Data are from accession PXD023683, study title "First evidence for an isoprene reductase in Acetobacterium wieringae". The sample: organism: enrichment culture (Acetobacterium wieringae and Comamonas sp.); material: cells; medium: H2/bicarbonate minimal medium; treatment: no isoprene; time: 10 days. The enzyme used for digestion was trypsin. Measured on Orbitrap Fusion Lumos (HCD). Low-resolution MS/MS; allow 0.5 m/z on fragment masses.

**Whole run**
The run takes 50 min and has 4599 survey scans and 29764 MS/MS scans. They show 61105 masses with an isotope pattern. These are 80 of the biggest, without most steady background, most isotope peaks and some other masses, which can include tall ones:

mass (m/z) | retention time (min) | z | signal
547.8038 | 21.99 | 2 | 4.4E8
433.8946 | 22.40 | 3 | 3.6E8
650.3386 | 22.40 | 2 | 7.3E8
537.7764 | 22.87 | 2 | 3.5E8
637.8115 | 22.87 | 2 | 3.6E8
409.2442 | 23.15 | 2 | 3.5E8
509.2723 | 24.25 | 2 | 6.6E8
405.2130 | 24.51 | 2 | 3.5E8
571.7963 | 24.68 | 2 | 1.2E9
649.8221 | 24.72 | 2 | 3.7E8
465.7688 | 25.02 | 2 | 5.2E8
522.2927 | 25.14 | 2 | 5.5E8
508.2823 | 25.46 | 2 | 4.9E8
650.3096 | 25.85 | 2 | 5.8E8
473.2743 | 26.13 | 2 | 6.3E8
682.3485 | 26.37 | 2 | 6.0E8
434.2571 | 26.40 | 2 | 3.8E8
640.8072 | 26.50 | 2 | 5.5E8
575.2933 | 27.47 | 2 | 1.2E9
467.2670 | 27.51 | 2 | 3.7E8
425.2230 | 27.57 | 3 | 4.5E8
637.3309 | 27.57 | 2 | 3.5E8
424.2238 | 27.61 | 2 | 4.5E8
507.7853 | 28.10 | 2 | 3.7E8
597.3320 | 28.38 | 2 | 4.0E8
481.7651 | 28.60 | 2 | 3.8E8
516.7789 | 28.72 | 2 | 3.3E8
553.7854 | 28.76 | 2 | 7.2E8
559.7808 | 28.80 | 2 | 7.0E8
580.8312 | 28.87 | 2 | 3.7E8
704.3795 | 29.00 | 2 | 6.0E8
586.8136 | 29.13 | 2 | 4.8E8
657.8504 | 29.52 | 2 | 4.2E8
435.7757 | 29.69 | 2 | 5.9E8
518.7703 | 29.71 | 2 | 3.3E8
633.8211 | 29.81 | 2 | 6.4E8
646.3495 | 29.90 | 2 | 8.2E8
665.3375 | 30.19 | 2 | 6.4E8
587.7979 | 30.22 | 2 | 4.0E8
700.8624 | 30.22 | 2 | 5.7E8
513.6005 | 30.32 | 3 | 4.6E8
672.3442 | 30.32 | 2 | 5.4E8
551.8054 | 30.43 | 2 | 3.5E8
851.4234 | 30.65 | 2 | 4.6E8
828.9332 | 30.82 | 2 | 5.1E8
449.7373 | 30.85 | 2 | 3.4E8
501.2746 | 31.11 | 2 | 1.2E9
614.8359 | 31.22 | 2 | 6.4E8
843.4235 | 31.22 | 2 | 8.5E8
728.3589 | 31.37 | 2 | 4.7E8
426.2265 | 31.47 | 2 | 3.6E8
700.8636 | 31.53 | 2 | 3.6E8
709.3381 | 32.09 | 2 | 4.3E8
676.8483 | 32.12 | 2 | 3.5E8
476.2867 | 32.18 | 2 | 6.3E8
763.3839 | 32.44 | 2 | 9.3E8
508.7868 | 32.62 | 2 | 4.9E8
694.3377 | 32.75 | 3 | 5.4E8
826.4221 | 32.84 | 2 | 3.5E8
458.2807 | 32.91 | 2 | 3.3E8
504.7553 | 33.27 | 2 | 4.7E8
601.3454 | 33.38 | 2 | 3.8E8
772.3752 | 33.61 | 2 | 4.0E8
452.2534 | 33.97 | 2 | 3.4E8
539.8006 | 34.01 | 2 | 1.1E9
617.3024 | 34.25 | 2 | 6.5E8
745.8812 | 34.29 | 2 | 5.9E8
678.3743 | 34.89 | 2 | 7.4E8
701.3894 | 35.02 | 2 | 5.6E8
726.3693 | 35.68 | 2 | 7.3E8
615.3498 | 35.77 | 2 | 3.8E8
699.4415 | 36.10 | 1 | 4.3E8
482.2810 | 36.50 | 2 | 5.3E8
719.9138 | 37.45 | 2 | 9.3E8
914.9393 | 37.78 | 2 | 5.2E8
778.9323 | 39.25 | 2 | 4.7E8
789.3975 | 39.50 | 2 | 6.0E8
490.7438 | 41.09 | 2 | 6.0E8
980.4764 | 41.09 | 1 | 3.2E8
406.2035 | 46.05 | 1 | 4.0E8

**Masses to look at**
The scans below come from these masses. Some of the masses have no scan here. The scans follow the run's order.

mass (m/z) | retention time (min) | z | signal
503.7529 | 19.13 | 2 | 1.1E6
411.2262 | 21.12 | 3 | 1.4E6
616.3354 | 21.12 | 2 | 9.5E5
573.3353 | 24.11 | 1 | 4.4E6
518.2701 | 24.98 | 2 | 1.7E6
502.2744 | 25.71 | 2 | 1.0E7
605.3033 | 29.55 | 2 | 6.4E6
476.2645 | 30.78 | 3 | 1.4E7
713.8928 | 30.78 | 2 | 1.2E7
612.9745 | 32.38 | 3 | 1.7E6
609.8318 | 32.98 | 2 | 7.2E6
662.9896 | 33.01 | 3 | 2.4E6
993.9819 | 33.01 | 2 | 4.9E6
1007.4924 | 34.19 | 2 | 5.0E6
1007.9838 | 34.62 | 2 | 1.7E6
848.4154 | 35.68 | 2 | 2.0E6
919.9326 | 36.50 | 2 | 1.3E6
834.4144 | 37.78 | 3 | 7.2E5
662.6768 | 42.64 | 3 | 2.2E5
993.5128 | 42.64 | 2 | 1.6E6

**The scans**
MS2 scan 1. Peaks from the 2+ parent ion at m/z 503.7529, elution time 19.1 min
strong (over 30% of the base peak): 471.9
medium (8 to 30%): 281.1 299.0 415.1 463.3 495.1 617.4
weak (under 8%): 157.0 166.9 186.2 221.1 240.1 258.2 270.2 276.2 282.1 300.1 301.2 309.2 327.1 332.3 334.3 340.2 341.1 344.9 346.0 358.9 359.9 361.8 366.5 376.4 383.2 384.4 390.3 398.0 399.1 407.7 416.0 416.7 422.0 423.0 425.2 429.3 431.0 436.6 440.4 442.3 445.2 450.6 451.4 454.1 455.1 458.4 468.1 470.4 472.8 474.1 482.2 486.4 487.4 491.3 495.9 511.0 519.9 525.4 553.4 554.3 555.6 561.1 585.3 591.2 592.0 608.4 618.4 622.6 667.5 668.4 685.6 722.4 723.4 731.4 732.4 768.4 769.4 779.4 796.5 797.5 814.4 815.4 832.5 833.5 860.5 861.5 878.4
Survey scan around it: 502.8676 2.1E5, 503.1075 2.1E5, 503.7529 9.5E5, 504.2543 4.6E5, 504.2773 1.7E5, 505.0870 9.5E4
Best candidate: RIEAM(ox)NEK 90%
Fragment annotation: {"390.3": "y3", "470.4": "b4", "617.4": "b5", "731.4": "b6", "860.5": "b7", "258.2": "y2-18", "495.1": "precursor-18(2+)", "618.4": "b5 13C", "732.4": "b6 13C", "861.5": "b7 13C"}

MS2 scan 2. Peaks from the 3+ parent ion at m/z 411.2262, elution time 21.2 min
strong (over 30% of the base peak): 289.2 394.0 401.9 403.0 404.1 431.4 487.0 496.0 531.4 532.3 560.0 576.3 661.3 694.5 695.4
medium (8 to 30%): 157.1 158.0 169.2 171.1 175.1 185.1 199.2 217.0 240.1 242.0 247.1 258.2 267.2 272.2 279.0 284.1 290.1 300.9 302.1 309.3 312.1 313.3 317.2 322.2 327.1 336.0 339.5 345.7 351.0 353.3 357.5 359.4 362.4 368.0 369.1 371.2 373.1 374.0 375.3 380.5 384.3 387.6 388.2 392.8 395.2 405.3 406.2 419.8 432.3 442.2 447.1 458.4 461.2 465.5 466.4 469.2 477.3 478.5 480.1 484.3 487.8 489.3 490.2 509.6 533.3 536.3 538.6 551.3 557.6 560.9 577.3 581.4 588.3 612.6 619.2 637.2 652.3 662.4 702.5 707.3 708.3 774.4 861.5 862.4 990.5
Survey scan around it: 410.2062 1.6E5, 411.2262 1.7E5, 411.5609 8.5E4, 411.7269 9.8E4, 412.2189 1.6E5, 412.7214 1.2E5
Best candidate: LKESLEKDNR 99%
Fragment annotation: {"175.1": "y1", "289.2": "y2", "532.3": "y4", "661.3": "y5", "774.4": "y6", "861.5": "y7", "431.4": "y7(2+)", "990.5": "y8", "496.0": "y8(2+)", "560.0": "y9(2+)", "371.2": "b3", "458.4": "b4", "157.1": "y1-18", "272.2": "y2-17", "533.3": "y4 13C", "662.4": "y5 13C", "862.4": "y7 13C"}

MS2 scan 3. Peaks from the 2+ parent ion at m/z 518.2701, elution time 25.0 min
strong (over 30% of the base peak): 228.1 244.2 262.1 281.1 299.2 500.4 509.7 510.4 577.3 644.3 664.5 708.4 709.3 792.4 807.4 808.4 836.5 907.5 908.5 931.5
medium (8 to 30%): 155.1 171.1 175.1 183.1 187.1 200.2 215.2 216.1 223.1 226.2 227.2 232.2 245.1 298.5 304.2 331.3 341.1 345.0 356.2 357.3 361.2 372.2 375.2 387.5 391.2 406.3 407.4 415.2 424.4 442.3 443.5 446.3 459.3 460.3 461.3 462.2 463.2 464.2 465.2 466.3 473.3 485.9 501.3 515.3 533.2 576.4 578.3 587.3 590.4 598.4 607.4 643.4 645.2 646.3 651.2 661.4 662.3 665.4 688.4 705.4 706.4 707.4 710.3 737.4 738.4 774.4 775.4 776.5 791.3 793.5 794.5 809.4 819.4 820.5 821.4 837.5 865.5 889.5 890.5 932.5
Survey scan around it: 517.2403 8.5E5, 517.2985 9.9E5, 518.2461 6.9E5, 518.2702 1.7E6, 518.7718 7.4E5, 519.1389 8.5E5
Best candidate: KAMQMAIDK 99%
Fragment annotation: {"262.1": "y2", "375.2": "y3", "446.3": "y4", "577.3": "y5", "705.4": "y6", "836.5": "y7", "907.5": "y8", "200.2": "b2", "331.3": "b3", "459.3": "b4", "590.4": "b5", "661.4": "b6", "774.4": "b7", "889.5": "b8", "183.1": "b2-17", "442.3": "b4-17", "643.4": "b6-18", "509.7": "precursor-18(2+)", "578.3": "y5 13C", "662.3": "b6 13C", "706.4": "y6 13C", "837.5": "y7 13C", "890.5": "b8 13C", "908.5": "y8 13C"}

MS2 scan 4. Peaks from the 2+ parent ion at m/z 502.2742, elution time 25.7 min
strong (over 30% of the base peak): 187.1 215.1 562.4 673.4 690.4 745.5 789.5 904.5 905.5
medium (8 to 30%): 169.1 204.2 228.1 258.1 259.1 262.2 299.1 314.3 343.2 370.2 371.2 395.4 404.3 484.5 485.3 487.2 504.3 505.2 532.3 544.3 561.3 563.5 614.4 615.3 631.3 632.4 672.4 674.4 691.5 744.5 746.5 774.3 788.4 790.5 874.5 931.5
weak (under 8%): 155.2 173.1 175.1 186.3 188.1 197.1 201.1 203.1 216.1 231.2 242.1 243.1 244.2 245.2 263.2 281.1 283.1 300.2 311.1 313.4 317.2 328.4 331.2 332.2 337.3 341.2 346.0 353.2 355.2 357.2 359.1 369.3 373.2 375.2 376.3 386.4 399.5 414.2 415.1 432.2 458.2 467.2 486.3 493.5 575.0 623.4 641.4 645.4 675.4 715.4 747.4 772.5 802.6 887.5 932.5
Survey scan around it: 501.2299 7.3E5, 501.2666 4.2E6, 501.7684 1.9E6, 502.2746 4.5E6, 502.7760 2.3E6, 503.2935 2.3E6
Best candidate: VDVQGTSIGK 99%
Fragment annotation: {"204.2": "y2", "317.2": "y3", "404.3": "y4", "505.2": "y5", "562.4": "y6", "690.4": "y7", "789.5": "y8", "395.4": "y8(2+)", "904.5": "y9", "215.1": "b2", "314.3": "b3", "672.4": "y7-18", "673.4": "y7-17", "887.5": "y9-17", "197.1": "b2-18", "187.1": "a2", "414.2": "a4", "563.5": "y6 13C", "674.4": "y7-17 13C", "691.5": "y7 13C", "790.5": "y8 13C", "905.5": "y9 13C"}

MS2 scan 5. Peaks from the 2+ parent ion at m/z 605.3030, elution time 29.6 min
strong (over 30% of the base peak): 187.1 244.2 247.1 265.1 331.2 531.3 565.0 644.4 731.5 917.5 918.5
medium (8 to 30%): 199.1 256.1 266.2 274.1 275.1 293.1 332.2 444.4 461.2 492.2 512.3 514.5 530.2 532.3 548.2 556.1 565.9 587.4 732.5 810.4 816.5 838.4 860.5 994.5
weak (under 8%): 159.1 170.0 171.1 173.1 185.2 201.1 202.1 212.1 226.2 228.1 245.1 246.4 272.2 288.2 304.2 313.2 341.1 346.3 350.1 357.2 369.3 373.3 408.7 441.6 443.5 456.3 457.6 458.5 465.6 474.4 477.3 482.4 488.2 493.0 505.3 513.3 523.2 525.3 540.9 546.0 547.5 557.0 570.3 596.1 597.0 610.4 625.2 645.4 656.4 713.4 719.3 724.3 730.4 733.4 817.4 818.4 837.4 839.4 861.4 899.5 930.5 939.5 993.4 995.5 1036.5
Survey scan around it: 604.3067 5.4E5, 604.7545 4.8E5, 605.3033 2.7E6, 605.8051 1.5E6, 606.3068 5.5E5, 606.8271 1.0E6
Best candidate: EYGESLSISPK 99%
Fragment annotation: {"244.2": "y2", "331.2": "y3", "444.4": "y4", "531.3": "y5", "644.4": "y6", "731.5": "y7", "860.5": "y8", "917.5": "y9", "293.1": "b2", "350.1": "b3", "226.2": "y2-18", "313.2": "y3-18", "899.5": "y9-18", "275.1": "b2-18", "461.2": "b4-18", "548.2": "b5-18", "265.1": "a2", "532.3": "y5 13C", "645.4": "y6 13C", "732.5": "y7 13C", "918.5": "y9 13C"}

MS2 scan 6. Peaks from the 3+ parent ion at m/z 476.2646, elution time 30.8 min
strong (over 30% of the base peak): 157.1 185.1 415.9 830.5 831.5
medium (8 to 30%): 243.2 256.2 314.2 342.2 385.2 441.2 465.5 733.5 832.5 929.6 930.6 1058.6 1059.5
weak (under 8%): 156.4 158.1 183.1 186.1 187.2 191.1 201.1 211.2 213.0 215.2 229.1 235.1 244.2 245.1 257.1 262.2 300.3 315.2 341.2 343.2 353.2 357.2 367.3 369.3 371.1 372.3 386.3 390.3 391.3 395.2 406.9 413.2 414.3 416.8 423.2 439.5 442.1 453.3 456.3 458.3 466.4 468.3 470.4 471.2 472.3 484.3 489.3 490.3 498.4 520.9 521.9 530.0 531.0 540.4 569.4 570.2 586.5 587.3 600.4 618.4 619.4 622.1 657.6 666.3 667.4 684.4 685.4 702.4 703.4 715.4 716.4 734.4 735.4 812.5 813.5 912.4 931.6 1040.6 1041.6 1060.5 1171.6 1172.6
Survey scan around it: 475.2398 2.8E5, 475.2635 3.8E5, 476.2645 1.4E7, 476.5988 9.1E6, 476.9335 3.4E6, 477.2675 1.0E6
Best candidate: LAALEVPDEVKDK 99%
Fragment annotation: {"262.2": "y2", "390.3": "y3", "489.3": "y4", "618.4": "y5", "733.5": "y6", "367.3": "y6(2+)", "830.5": "y7", "415.9": "y7(2+)", "929.6": "y8", "465.5": "y8(2+)", "1058.6": "y9", "530.0": "y9(2+)", "1171.6": "y10", "586.5": "y10(2+)", "622.1": "y11(2+)", "657.6": "y12(2+)", "185.1": "b2", "256.2": "b3", "369.3": "b4", "498.4": "b5", "812.5": "y7-18", "1040.6": "y9-18", "157.1": "a2", "490.3": "y4 13C", "619.4": "y5 13C", "734.4": "y6 13C", "831.5": "y7 13C", "930.6": "y8 13C", "1041.6": "y9-18 13C", "1059.5": "y9 13C", "1172.6": "y10 13C"}

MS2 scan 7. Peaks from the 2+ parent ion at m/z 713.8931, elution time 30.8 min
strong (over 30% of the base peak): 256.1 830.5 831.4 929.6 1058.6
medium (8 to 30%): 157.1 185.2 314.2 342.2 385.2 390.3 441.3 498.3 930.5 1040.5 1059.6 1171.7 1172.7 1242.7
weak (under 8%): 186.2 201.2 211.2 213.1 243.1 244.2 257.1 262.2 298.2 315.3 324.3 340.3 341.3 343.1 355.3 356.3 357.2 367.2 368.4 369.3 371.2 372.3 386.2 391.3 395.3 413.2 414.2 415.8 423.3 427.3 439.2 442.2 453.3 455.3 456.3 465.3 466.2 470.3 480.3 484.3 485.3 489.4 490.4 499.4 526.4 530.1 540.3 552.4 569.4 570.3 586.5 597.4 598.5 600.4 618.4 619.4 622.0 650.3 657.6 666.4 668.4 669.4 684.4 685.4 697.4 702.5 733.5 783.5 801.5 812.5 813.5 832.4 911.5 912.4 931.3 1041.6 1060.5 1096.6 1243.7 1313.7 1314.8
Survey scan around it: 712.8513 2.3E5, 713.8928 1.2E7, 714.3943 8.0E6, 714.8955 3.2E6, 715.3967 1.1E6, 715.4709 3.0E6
Same neutral mass as scan 6, at another charge and at about the same time. The peaks in common include scan 6's y7(2+), y8, y8(2+), y9, y10, y10(2+), y11(2+) and y12(2+).
Best candidate: LAALEVPDEVKDK 99%
Fragment annotation: {"262.2": "y2", "390.3": "y3", "489.4": "y4", "618.4": "y5", "733.5": "y6", "830.5": "y7", "415.8": "y7(2+)", "929.6": "y8", "465.3": "y8(2+)", "1058.6": "y9", "1171.7": "y10", "586.5": "y10(2+)", "1242.7": "y11", "622.0": "y11(2+)", "1313.7": "y12", "657.6": "y12(2+)", "185.2": "b2", "256.1": "b3", "369.3": "b4", "498.3": "b5", "597.4": "b6", "372.3": "y3-18", "812.5": "y7-18", "912.4": "y8-17", "1040.5": "y9-18", "157.1": "a2", "341.3": "a4", "470.3": "a5", "569.4": "a6", "391.3": "y3 13C", "490.4": "y4 13C", "499.4": "b5 13C", "598.5": "b6 13C", "619.4": "y5 13C", "831.4": "y7 13C", "930.5": "y8 13C", "1059.6": "y9 13C", "1172.7": "y10 13C", "1243.7": "y11 13C", "1314.8": "y12 13C"}

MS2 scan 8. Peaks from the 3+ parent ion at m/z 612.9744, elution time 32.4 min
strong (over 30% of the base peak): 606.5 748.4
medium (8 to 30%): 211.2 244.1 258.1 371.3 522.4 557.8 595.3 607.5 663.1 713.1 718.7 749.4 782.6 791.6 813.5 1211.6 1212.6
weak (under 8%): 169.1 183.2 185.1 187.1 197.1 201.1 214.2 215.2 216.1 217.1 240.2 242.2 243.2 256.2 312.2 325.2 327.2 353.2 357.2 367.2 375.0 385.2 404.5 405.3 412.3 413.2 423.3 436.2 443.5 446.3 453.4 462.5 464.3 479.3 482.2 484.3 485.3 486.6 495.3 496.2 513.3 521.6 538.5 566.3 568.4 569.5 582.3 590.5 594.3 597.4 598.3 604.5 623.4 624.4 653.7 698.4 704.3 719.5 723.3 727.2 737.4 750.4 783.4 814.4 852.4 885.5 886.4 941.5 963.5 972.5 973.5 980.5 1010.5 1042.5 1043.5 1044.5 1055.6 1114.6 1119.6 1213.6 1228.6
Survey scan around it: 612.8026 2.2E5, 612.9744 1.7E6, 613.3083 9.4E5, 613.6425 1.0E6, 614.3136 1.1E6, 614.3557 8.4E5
Best candidate: AALEQLPAASHPMDVMR 99%
Fragment annotation: {"405.3": "y3", "748.4": "y6", "885.5": "y7", "972.5": "y8", "1043.5": "y9", "522.4": "y9(2+)", "1114.6": "y10", "557.8": "y10(2+)", "1211.6": "y11", "606.5": "y11(2+)", "663.1": "y12(2+)", "791.6": "y14(2+)", "256.2": "b3", "385.2": "b4", "513.3": "b5", "782.6": "y14-18(2+)", "749.4": "y6 13C", "886.4": "y7 13C", "973.5": "y8 13C", "1044.5": "y9 13C", "1212.6": "y11 13C"}

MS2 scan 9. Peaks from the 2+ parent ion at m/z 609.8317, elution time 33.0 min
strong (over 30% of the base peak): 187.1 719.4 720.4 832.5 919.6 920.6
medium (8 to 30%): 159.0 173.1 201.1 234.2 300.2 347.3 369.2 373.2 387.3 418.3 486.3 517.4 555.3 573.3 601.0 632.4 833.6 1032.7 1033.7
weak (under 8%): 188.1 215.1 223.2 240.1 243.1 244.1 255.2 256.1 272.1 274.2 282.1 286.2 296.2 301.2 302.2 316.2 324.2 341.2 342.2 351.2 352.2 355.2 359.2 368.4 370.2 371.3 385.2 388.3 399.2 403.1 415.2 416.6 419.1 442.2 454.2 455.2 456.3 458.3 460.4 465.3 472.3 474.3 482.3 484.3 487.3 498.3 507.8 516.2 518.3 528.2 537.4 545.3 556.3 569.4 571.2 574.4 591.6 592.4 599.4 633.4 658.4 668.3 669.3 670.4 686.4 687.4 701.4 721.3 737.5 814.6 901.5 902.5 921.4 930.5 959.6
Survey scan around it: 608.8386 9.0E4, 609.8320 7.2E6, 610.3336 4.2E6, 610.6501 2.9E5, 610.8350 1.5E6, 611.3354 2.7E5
Best candidate: GELSISDVAISK 99%
Fragment annotation: {"234.2": "y2", "347.3": "y3", "418.3": "y4", "517.4": "y5", "632.4": "y6", "719.4": "y7", "832.5": "y8", "919.6": "y9", "1032.7": "y10", "187.1": "b2", "300.2": "b3", "387.3": "b4", "701.4": "y7-18", "814.6": "y8-18", "282.1": "b3-18", "369.2": "b4-18", "482.3": "b5-18", "569.4": "b6-18", "159.0": "a2", "272.1": "a3", "472.3": "a5", "601.0": "precursor-18(2+)", "370.2": "b4-18 13C", "388.3": "b4 13C", "419.1": "y4 13C", "518.3": "y5 13C", "633.4": "y6 13C", "720.4": "y7 13C", "833.6": "y8 13C", "920.6": "y9 13C", "1033.7": "y10 13C"}

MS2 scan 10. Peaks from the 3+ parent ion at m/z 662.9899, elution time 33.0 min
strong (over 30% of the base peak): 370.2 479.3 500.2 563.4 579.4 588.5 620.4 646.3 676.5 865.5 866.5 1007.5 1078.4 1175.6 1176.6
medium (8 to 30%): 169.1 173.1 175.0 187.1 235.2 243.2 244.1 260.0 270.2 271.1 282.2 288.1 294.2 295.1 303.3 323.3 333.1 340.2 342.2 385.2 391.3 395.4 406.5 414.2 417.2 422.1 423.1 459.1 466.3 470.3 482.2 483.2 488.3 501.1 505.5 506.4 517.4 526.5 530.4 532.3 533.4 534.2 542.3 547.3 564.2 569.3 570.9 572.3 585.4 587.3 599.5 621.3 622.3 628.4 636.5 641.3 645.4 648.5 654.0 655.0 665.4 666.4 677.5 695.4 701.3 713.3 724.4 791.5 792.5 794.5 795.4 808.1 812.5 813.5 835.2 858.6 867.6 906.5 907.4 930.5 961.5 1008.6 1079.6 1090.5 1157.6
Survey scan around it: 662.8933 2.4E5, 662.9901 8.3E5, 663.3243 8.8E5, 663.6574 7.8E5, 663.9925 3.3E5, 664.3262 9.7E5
Best candidate: FDQPGPAVPATDDLPYQR 99%
Fragment annotation: {"175.0": "y1", "303.3": "y2", "466.3": "y3", "563.4": "y4", "676.5": "y5", "791.5": "y6", "906.5": "y7", "1007.5": "y8", "1078.4": "y9", "1175.6": "y10", "588.5": "y10(2+)", "391.3": "b3", "488.3": "b4", "713.3": "b7", "812.5": "b8", "695.4": "b7-18", "795.4": "b8-17", "235.2": "a2", "564.2": "y4 13C", "677.5": "y5 13C", "792.5": "y6 13C", "1008.6": "y8 13C", "1079.6": "y9 13C", "1176.6": "y10 13C"}

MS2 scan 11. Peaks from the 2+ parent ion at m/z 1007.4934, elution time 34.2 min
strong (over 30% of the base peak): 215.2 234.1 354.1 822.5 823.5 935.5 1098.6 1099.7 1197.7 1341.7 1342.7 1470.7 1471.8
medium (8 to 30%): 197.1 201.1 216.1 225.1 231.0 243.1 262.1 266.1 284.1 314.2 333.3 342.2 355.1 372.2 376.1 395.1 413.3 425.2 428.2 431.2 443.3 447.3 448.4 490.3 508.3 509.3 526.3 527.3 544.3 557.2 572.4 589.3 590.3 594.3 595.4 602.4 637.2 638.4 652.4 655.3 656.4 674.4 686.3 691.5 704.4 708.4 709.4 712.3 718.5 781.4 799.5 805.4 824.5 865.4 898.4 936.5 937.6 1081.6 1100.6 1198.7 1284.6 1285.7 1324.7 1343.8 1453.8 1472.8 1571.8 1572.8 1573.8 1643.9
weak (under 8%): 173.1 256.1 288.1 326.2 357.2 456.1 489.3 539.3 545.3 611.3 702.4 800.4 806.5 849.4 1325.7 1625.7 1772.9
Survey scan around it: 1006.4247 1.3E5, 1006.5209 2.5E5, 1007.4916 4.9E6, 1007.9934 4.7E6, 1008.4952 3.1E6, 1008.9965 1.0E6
Best candidate: EIEATEGSVYINNFNVSK 99%
Fragment annotation: {"234.1": "y2", "333.3": "y3", "447.3": "y4", "594.3": "y5", "708.4": "y6", "822.5": "y7", "935.5": "y8", "1098.6": "y9", "1197.7": "y10", "1284.6": "y11", "1341.7": "y12", "1470.7": "y13", "1571.8": "y14", "243.1": "b2", "372.2": "b3", "443.3": "b4", "544.3": "b5", "805.4": "y7-17", "1081.6": "y9-17", "1324.7": "y12-17", "1625.7": "y15-17", "225.1": "b2-18", "354.1": "b3-18", "425.2": "b4-18", "526.3": "b5-18", "655.3": "b6-18", "712.3": "b7-18", "898.4": "b9-18", "215.2": "a2", "702.4": "a7", "448.4": "y4 13C", "595.4": "y5 13C", "709.4": "y6 13C", "806.5": "y7-17 13C", "823.5": "y7 13C", "936.5": "y8 13C", "1099.7": "y9 13C", "1198.7": "y10 13C", "1285.7": "y11 13C", "1325.7": "y12-17 13C", "1342.7": "y12 13C", "1471.8": "y13 13C", "1572.8": "y14 13C"}

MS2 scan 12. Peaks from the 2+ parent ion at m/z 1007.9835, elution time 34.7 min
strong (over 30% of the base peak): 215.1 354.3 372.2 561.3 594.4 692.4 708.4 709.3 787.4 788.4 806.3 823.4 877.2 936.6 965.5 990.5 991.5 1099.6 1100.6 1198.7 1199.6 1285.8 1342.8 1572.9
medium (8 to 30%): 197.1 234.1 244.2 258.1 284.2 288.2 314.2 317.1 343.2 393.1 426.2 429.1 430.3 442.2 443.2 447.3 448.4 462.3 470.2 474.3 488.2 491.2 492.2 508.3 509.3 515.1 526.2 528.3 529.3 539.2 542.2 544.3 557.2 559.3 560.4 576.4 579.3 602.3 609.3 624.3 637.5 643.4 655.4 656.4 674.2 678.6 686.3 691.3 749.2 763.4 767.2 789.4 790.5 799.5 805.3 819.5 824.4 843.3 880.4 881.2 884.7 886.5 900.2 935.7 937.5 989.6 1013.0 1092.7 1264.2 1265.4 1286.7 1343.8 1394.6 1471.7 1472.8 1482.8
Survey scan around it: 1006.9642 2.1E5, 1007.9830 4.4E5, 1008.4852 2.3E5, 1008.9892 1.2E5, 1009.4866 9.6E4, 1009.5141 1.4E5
Against scan 11, this peptide measures about 0.98 Da heavier. The peaks in common include scan 11's b3, b4, b5, y2, y4 and y5.
Best candidate: EIEATEGSVYINN(deam)FNVSK 85%; EIEATEGSVYIN(deam)NFNVSK 10%
The fragments leave the site open.
Fragment annotation, assuming the first: {"234.1": "y2", "447.3": "y4", "594.4": "y5", "823.4": "y7", "936.6": "y8", "1099.6": "y9", "1198.7": "y10", "1285.8": "y11", "643.4": "y11(2+)", "1342.8": "y12", "1471.7": "y13", "1572.9": "y14", "372.2": "b3", "443.2": "b4", "544.3": "b5", "430.3": "y4-17", "576.4": "y5-18", "692.4": "y6-17", "354.3": "b3-18", "526.2": "b5-18", "655.4": "b6-18", "799.5": "b8-18", "215.1": "a2", "824.4": "y7 13C", "937.5": "y8 13C", "1100.6": "y9 13C", "1199.6": "y10 13C", "1286.7": "y11 13C", "1343.8": "y12 13C", "1472.8": "y13 13C"}

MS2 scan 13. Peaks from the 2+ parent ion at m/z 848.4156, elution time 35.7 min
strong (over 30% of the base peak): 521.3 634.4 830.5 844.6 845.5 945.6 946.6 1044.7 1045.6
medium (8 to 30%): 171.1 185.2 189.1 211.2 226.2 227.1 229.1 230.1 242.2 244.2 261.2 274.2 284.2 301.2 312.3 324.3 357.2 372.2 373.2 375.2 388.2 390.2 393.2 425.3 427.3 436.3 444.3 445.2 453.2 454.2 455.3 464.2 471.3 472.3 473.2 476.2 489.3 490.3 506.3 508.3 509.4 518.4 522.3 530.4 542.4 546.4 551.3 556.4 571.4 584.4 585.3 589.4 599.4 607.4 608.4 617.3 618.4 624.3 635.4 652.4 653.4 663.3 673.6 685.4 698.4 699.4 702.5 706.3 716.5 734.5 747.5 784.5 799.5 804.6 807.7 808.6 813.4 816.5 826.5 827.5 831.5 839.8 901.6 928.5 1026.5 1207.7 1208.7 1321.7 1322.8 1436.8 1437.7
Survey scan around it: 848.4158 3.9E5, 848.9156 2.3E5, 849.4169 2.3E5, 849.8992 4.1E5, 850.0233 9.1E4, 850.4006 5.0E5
Best candidate: TSADNYVTPLLMENK 99%
Fragment annotation: {"261.2": "y2", "390.2": "y3", "521.3": "y4", "634.4": "y5", "747.5": "y6", "844.6": "y7", "945.6": "y8", "1044.7": "y9", "1207.7": "y10", "1321.7": "y11", "1436.8": "y12", "189.1": "b2", "375.2": "b4", "489.3": "b5", "652.4": "b6", "244.2": "y2-17", "617.3": "y5-17", "826.5": "y7-18", "928.5": "y8-17", "171.1": "b2-18", "242.2": "b3-18", "357.2": "b4-18", "471.3": "b5-18", "472.3": "b5-17", "624.3": "a6", "839.8": "precursor-18(2+)", "473.2": "b5-17 13C", "522.3": "y4 13C", "845.5": "y7 13C", "946.6": "y8 13C", "1045.6": "y9 13C", "1208.7": "y10 13C", "1322.8": "y11 13C", "1437.7": "y12 13C"}

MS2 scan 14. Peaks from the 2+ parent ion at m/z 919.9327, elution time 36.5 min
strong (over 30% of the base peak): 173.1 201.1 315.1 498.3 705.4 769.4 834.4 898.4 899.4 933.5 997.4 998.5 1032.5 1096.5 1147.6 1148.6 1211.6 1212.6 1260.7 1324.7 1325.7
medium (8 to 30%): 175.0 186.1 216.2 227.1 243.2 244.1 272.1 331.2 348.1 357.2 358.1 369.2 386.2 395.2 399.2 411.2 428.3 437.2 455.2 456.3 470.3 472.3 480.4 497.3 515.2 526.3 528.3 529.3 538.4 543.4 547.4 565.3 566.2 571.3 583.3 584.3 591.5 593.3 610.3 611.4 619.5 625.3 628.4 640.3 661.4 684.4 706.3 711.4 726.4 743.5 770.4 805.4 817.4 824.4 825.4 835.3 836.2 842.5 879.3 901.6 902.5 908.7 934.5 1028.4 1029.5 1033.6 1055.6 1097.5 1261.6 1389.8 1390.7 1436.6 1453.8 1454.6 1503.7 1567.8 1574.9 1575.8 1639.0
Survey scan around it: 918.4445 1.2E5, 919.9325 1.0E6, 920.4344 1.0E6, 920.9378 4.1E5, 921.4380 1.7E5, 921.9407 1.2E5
Best candidate: SLANELDVVEGM(ox)QFDR 99%
Fragment annotation: {"175.0": "y1", "437.2": "y3", "565.3": "y4", "769.4": "y6", "898.4": "y7", "997.4": "y8", "1096.5": "y9", "1211.6": "y10", "1324.7": "y11", "1453.8": "y12", "1567.8": "y13", "201.1": "b2", "272.1": "b3", "386.2": "b4", "515.2": "b5", "628.4": "b6", "743.5": "b7", "842.5": "b8", "1436.6": "y12-17", "369.2": "b4-17", "497.3": "b5-18", "498.3": "b5-17", "610.3": "b6-18", "726.4": "b7-17", "824.4": "b8-18", "825.4": "b8-17", "173.1": "a2", "244.1": "a3", "770.4": "y6 13C", "899.4": "y7 13C", "998.5": "y8 13C", "1097.5": "y9 13C", "1212.6": "y10 13C", "1325.7": "y11 13C", "1454.6": "y12 13C"}

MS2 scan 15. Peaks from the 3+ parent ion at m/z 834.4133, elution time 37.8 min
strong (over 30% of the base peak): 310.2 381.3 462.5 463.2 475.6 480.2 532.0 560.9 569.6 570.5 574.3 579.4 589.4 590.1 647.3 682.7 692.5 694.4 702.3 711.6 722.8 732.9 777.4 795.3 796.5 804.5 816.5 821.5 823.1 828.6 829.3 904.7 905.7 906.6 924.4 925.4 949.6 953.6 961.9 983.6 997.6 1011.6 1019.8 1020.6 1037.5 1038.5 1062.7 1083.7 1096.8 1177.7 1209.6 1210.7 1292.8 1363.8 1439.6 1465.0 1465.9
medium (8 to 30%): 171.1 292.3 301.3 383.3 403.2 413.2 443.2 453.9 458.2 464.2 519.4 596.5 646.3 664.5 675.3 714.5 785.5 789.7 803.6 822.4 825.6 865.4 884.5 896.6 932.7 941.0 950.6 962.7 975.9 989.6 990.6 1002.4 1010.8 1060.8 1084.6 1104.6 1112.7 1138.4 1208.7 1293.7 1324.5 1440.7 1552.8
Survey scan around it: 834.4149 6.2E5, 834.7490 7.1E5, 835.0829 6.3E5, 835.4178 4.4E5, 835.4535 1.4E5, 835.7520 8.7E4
Best candidate: N(deam)GYKDDTELTADDLKEIVVAYK 95%
Fragment annotation: {"310.2": "y2", "381.3": "y3", "480.2": "y4", "579.4": "y5", "692.5": "y6", "821.5": "y7", "949.6": "y8", "1062.7": "y9", "1177.7": "y10", "1292.8": "y11", "647.3": "y11(2+)", "1363.8": "y12", "682.7": "y12(2+)", "1465.0": "y13", "732.9": "y13(2+)", "789.7": "y14(2+)", "904.7": "y16(2+)", "1019.8": "y18(2+)", "1083.7": "y19(2+)", "722.8": "y19(3+)", "796.5": "y21(3+)", "694.4": "b6", "795.3": "b7", "924.4": "b8", "1037.5": "b9", "519.4": "b9(2+)", "1138.4": "b10", "1209.6": "b11", "1324.5": "b12", "1439.6": "b13", "1552.8": "b14", "905.7": "b16(2+)", "1011.6": "b18(2+)", "1096.8": "b20(2+)", "292.3": "y2-18", "803.6": "y7-18", "932.7": "y8-17", "1010.8": "y18-18(2+)", "596.5": "b11-18(2+)", "896.6": "b16-18(2+)", "961.9": "b17(2+) or y17(2+)", "828.6": "precursor-18(3+)", "822.4": "y7 13C", "925.4": "b8 13C", "950.6": "y8 13C", "1038.5": "b9 13C", "1293.7": "y11 13C", "1440.7": "b13 13C", "1465.9": "y13 13C"}

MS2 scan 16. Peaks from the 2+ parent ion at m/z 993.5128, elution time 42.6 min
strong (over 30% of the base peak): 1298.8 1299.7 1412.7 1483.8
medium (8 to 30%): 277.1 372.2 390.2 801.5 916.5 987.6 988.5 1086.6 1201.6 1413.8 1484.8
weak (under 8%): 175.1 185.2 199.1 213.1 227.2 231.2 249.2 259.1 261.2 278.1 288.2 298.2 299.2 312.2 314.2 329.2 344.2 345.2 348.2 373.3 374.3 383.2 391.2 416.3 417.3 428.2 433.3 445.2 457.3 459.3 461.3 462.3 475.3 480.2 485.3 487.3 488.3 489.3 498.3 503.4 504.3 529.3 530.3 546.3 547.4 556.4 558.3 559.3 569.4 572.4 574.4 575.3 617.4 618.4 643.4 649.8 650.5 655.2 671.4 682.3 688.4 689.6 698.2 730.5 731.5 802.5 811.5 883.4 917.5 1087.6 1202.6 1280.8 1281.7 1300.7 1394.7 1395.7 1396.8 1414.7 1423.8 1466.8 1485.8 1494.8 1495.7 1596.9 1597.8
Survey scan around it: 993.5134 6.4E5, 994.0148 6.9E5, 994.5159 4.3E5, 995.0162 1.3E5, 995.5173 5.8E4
Best candidate: EFLIANPDVADAIEAEIR 99%
Fragment annotation: {"175.1": "y1", "288.2": "y2", "417.3": "y3", "488.3": "y4", "617.4": "y5", "730.5": "y6", "801.5": "y7", "916.5": "y8", "987.6": "y9", "1086.6": "y10", "1201.6": "y11", "1298.8": "y12", "1412.7": "y13", "1483.8": "y14", "1596.9": "y15", "277.1": "b2", "390.2": "b3", "503.4": "b4", "574.4": "b5", "688.4": "b6", "1281.7": "y12-17", "1395.7": "y13-17", "1466.8": "y14-17", "259.1": "b2-18", "372.2": "b3-18", "485.3": "b4-18", "556.4": "b5-18", "671.4": "b6-17", "249.2": "a2", "475.3": "a4", "546.3": "a5", "373.3": "b3-18 13C", "391.2": "b3 13C", "489.3": "y4 13C", "504.3": "b4 13C", "618.4": "y5 13C", "731.5": "y6 13C", "802.5": "y7 13C", "917.5": "y8 13C", "988.5": "y9 13C", "1087.6": "y10 13C", "1202.6": "y11 13C", "1299.7": "y12 13C", "1396.8": "y13-17 13C", "1413.8": "y13 13C", "1484.8": "y14 13C", "1597.8": "y15 13C"}

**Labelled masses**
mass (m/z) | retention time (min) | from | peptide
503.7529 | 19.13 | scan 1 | RIEAM(ox)NEK
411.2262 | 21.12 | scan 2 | LKESLEKDNR
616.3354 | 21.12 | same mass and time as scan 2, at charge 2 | LKESLEKDNR
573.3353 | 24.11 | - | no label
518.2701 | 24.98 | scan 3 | KAMQMAIDK
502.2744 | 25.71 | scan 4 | VDVQGTSIGK
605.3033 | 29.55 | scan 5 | EYGESLSISPK
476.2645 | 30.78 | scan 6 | LAALEVPDEVKDK
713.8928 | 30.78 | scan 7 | LAALEVPDEVKDK
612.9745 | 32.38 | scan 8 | AALEQLPAASHPMDVMR
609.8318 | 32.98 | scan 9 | GELSISDVAISK
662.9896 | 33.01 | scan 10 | FDQPGPAVPATDDLPYQR
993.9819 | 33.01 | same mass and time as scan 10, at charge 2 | FDQPGPAVPATDDLPYQR
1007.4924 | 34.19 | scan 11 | EIEATEGSVYINNFNVSK
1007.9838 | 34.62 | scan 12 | EIEATEGSVYINN(deam)FNVSK (site uncertain)
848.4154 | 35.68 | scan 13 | TSADNYVTPLLMENK
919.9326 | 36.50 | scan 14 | SLANELDVVEGM(ox)QFDR
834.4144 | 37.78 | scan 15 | N(deam)GYKDDTELTADDLKEIVVAYK
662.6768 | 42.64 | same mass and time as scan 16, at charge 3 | EFLIANPDVADAIEAEIR
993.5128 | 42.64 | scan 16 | EFLIANPDVADAIEAEIR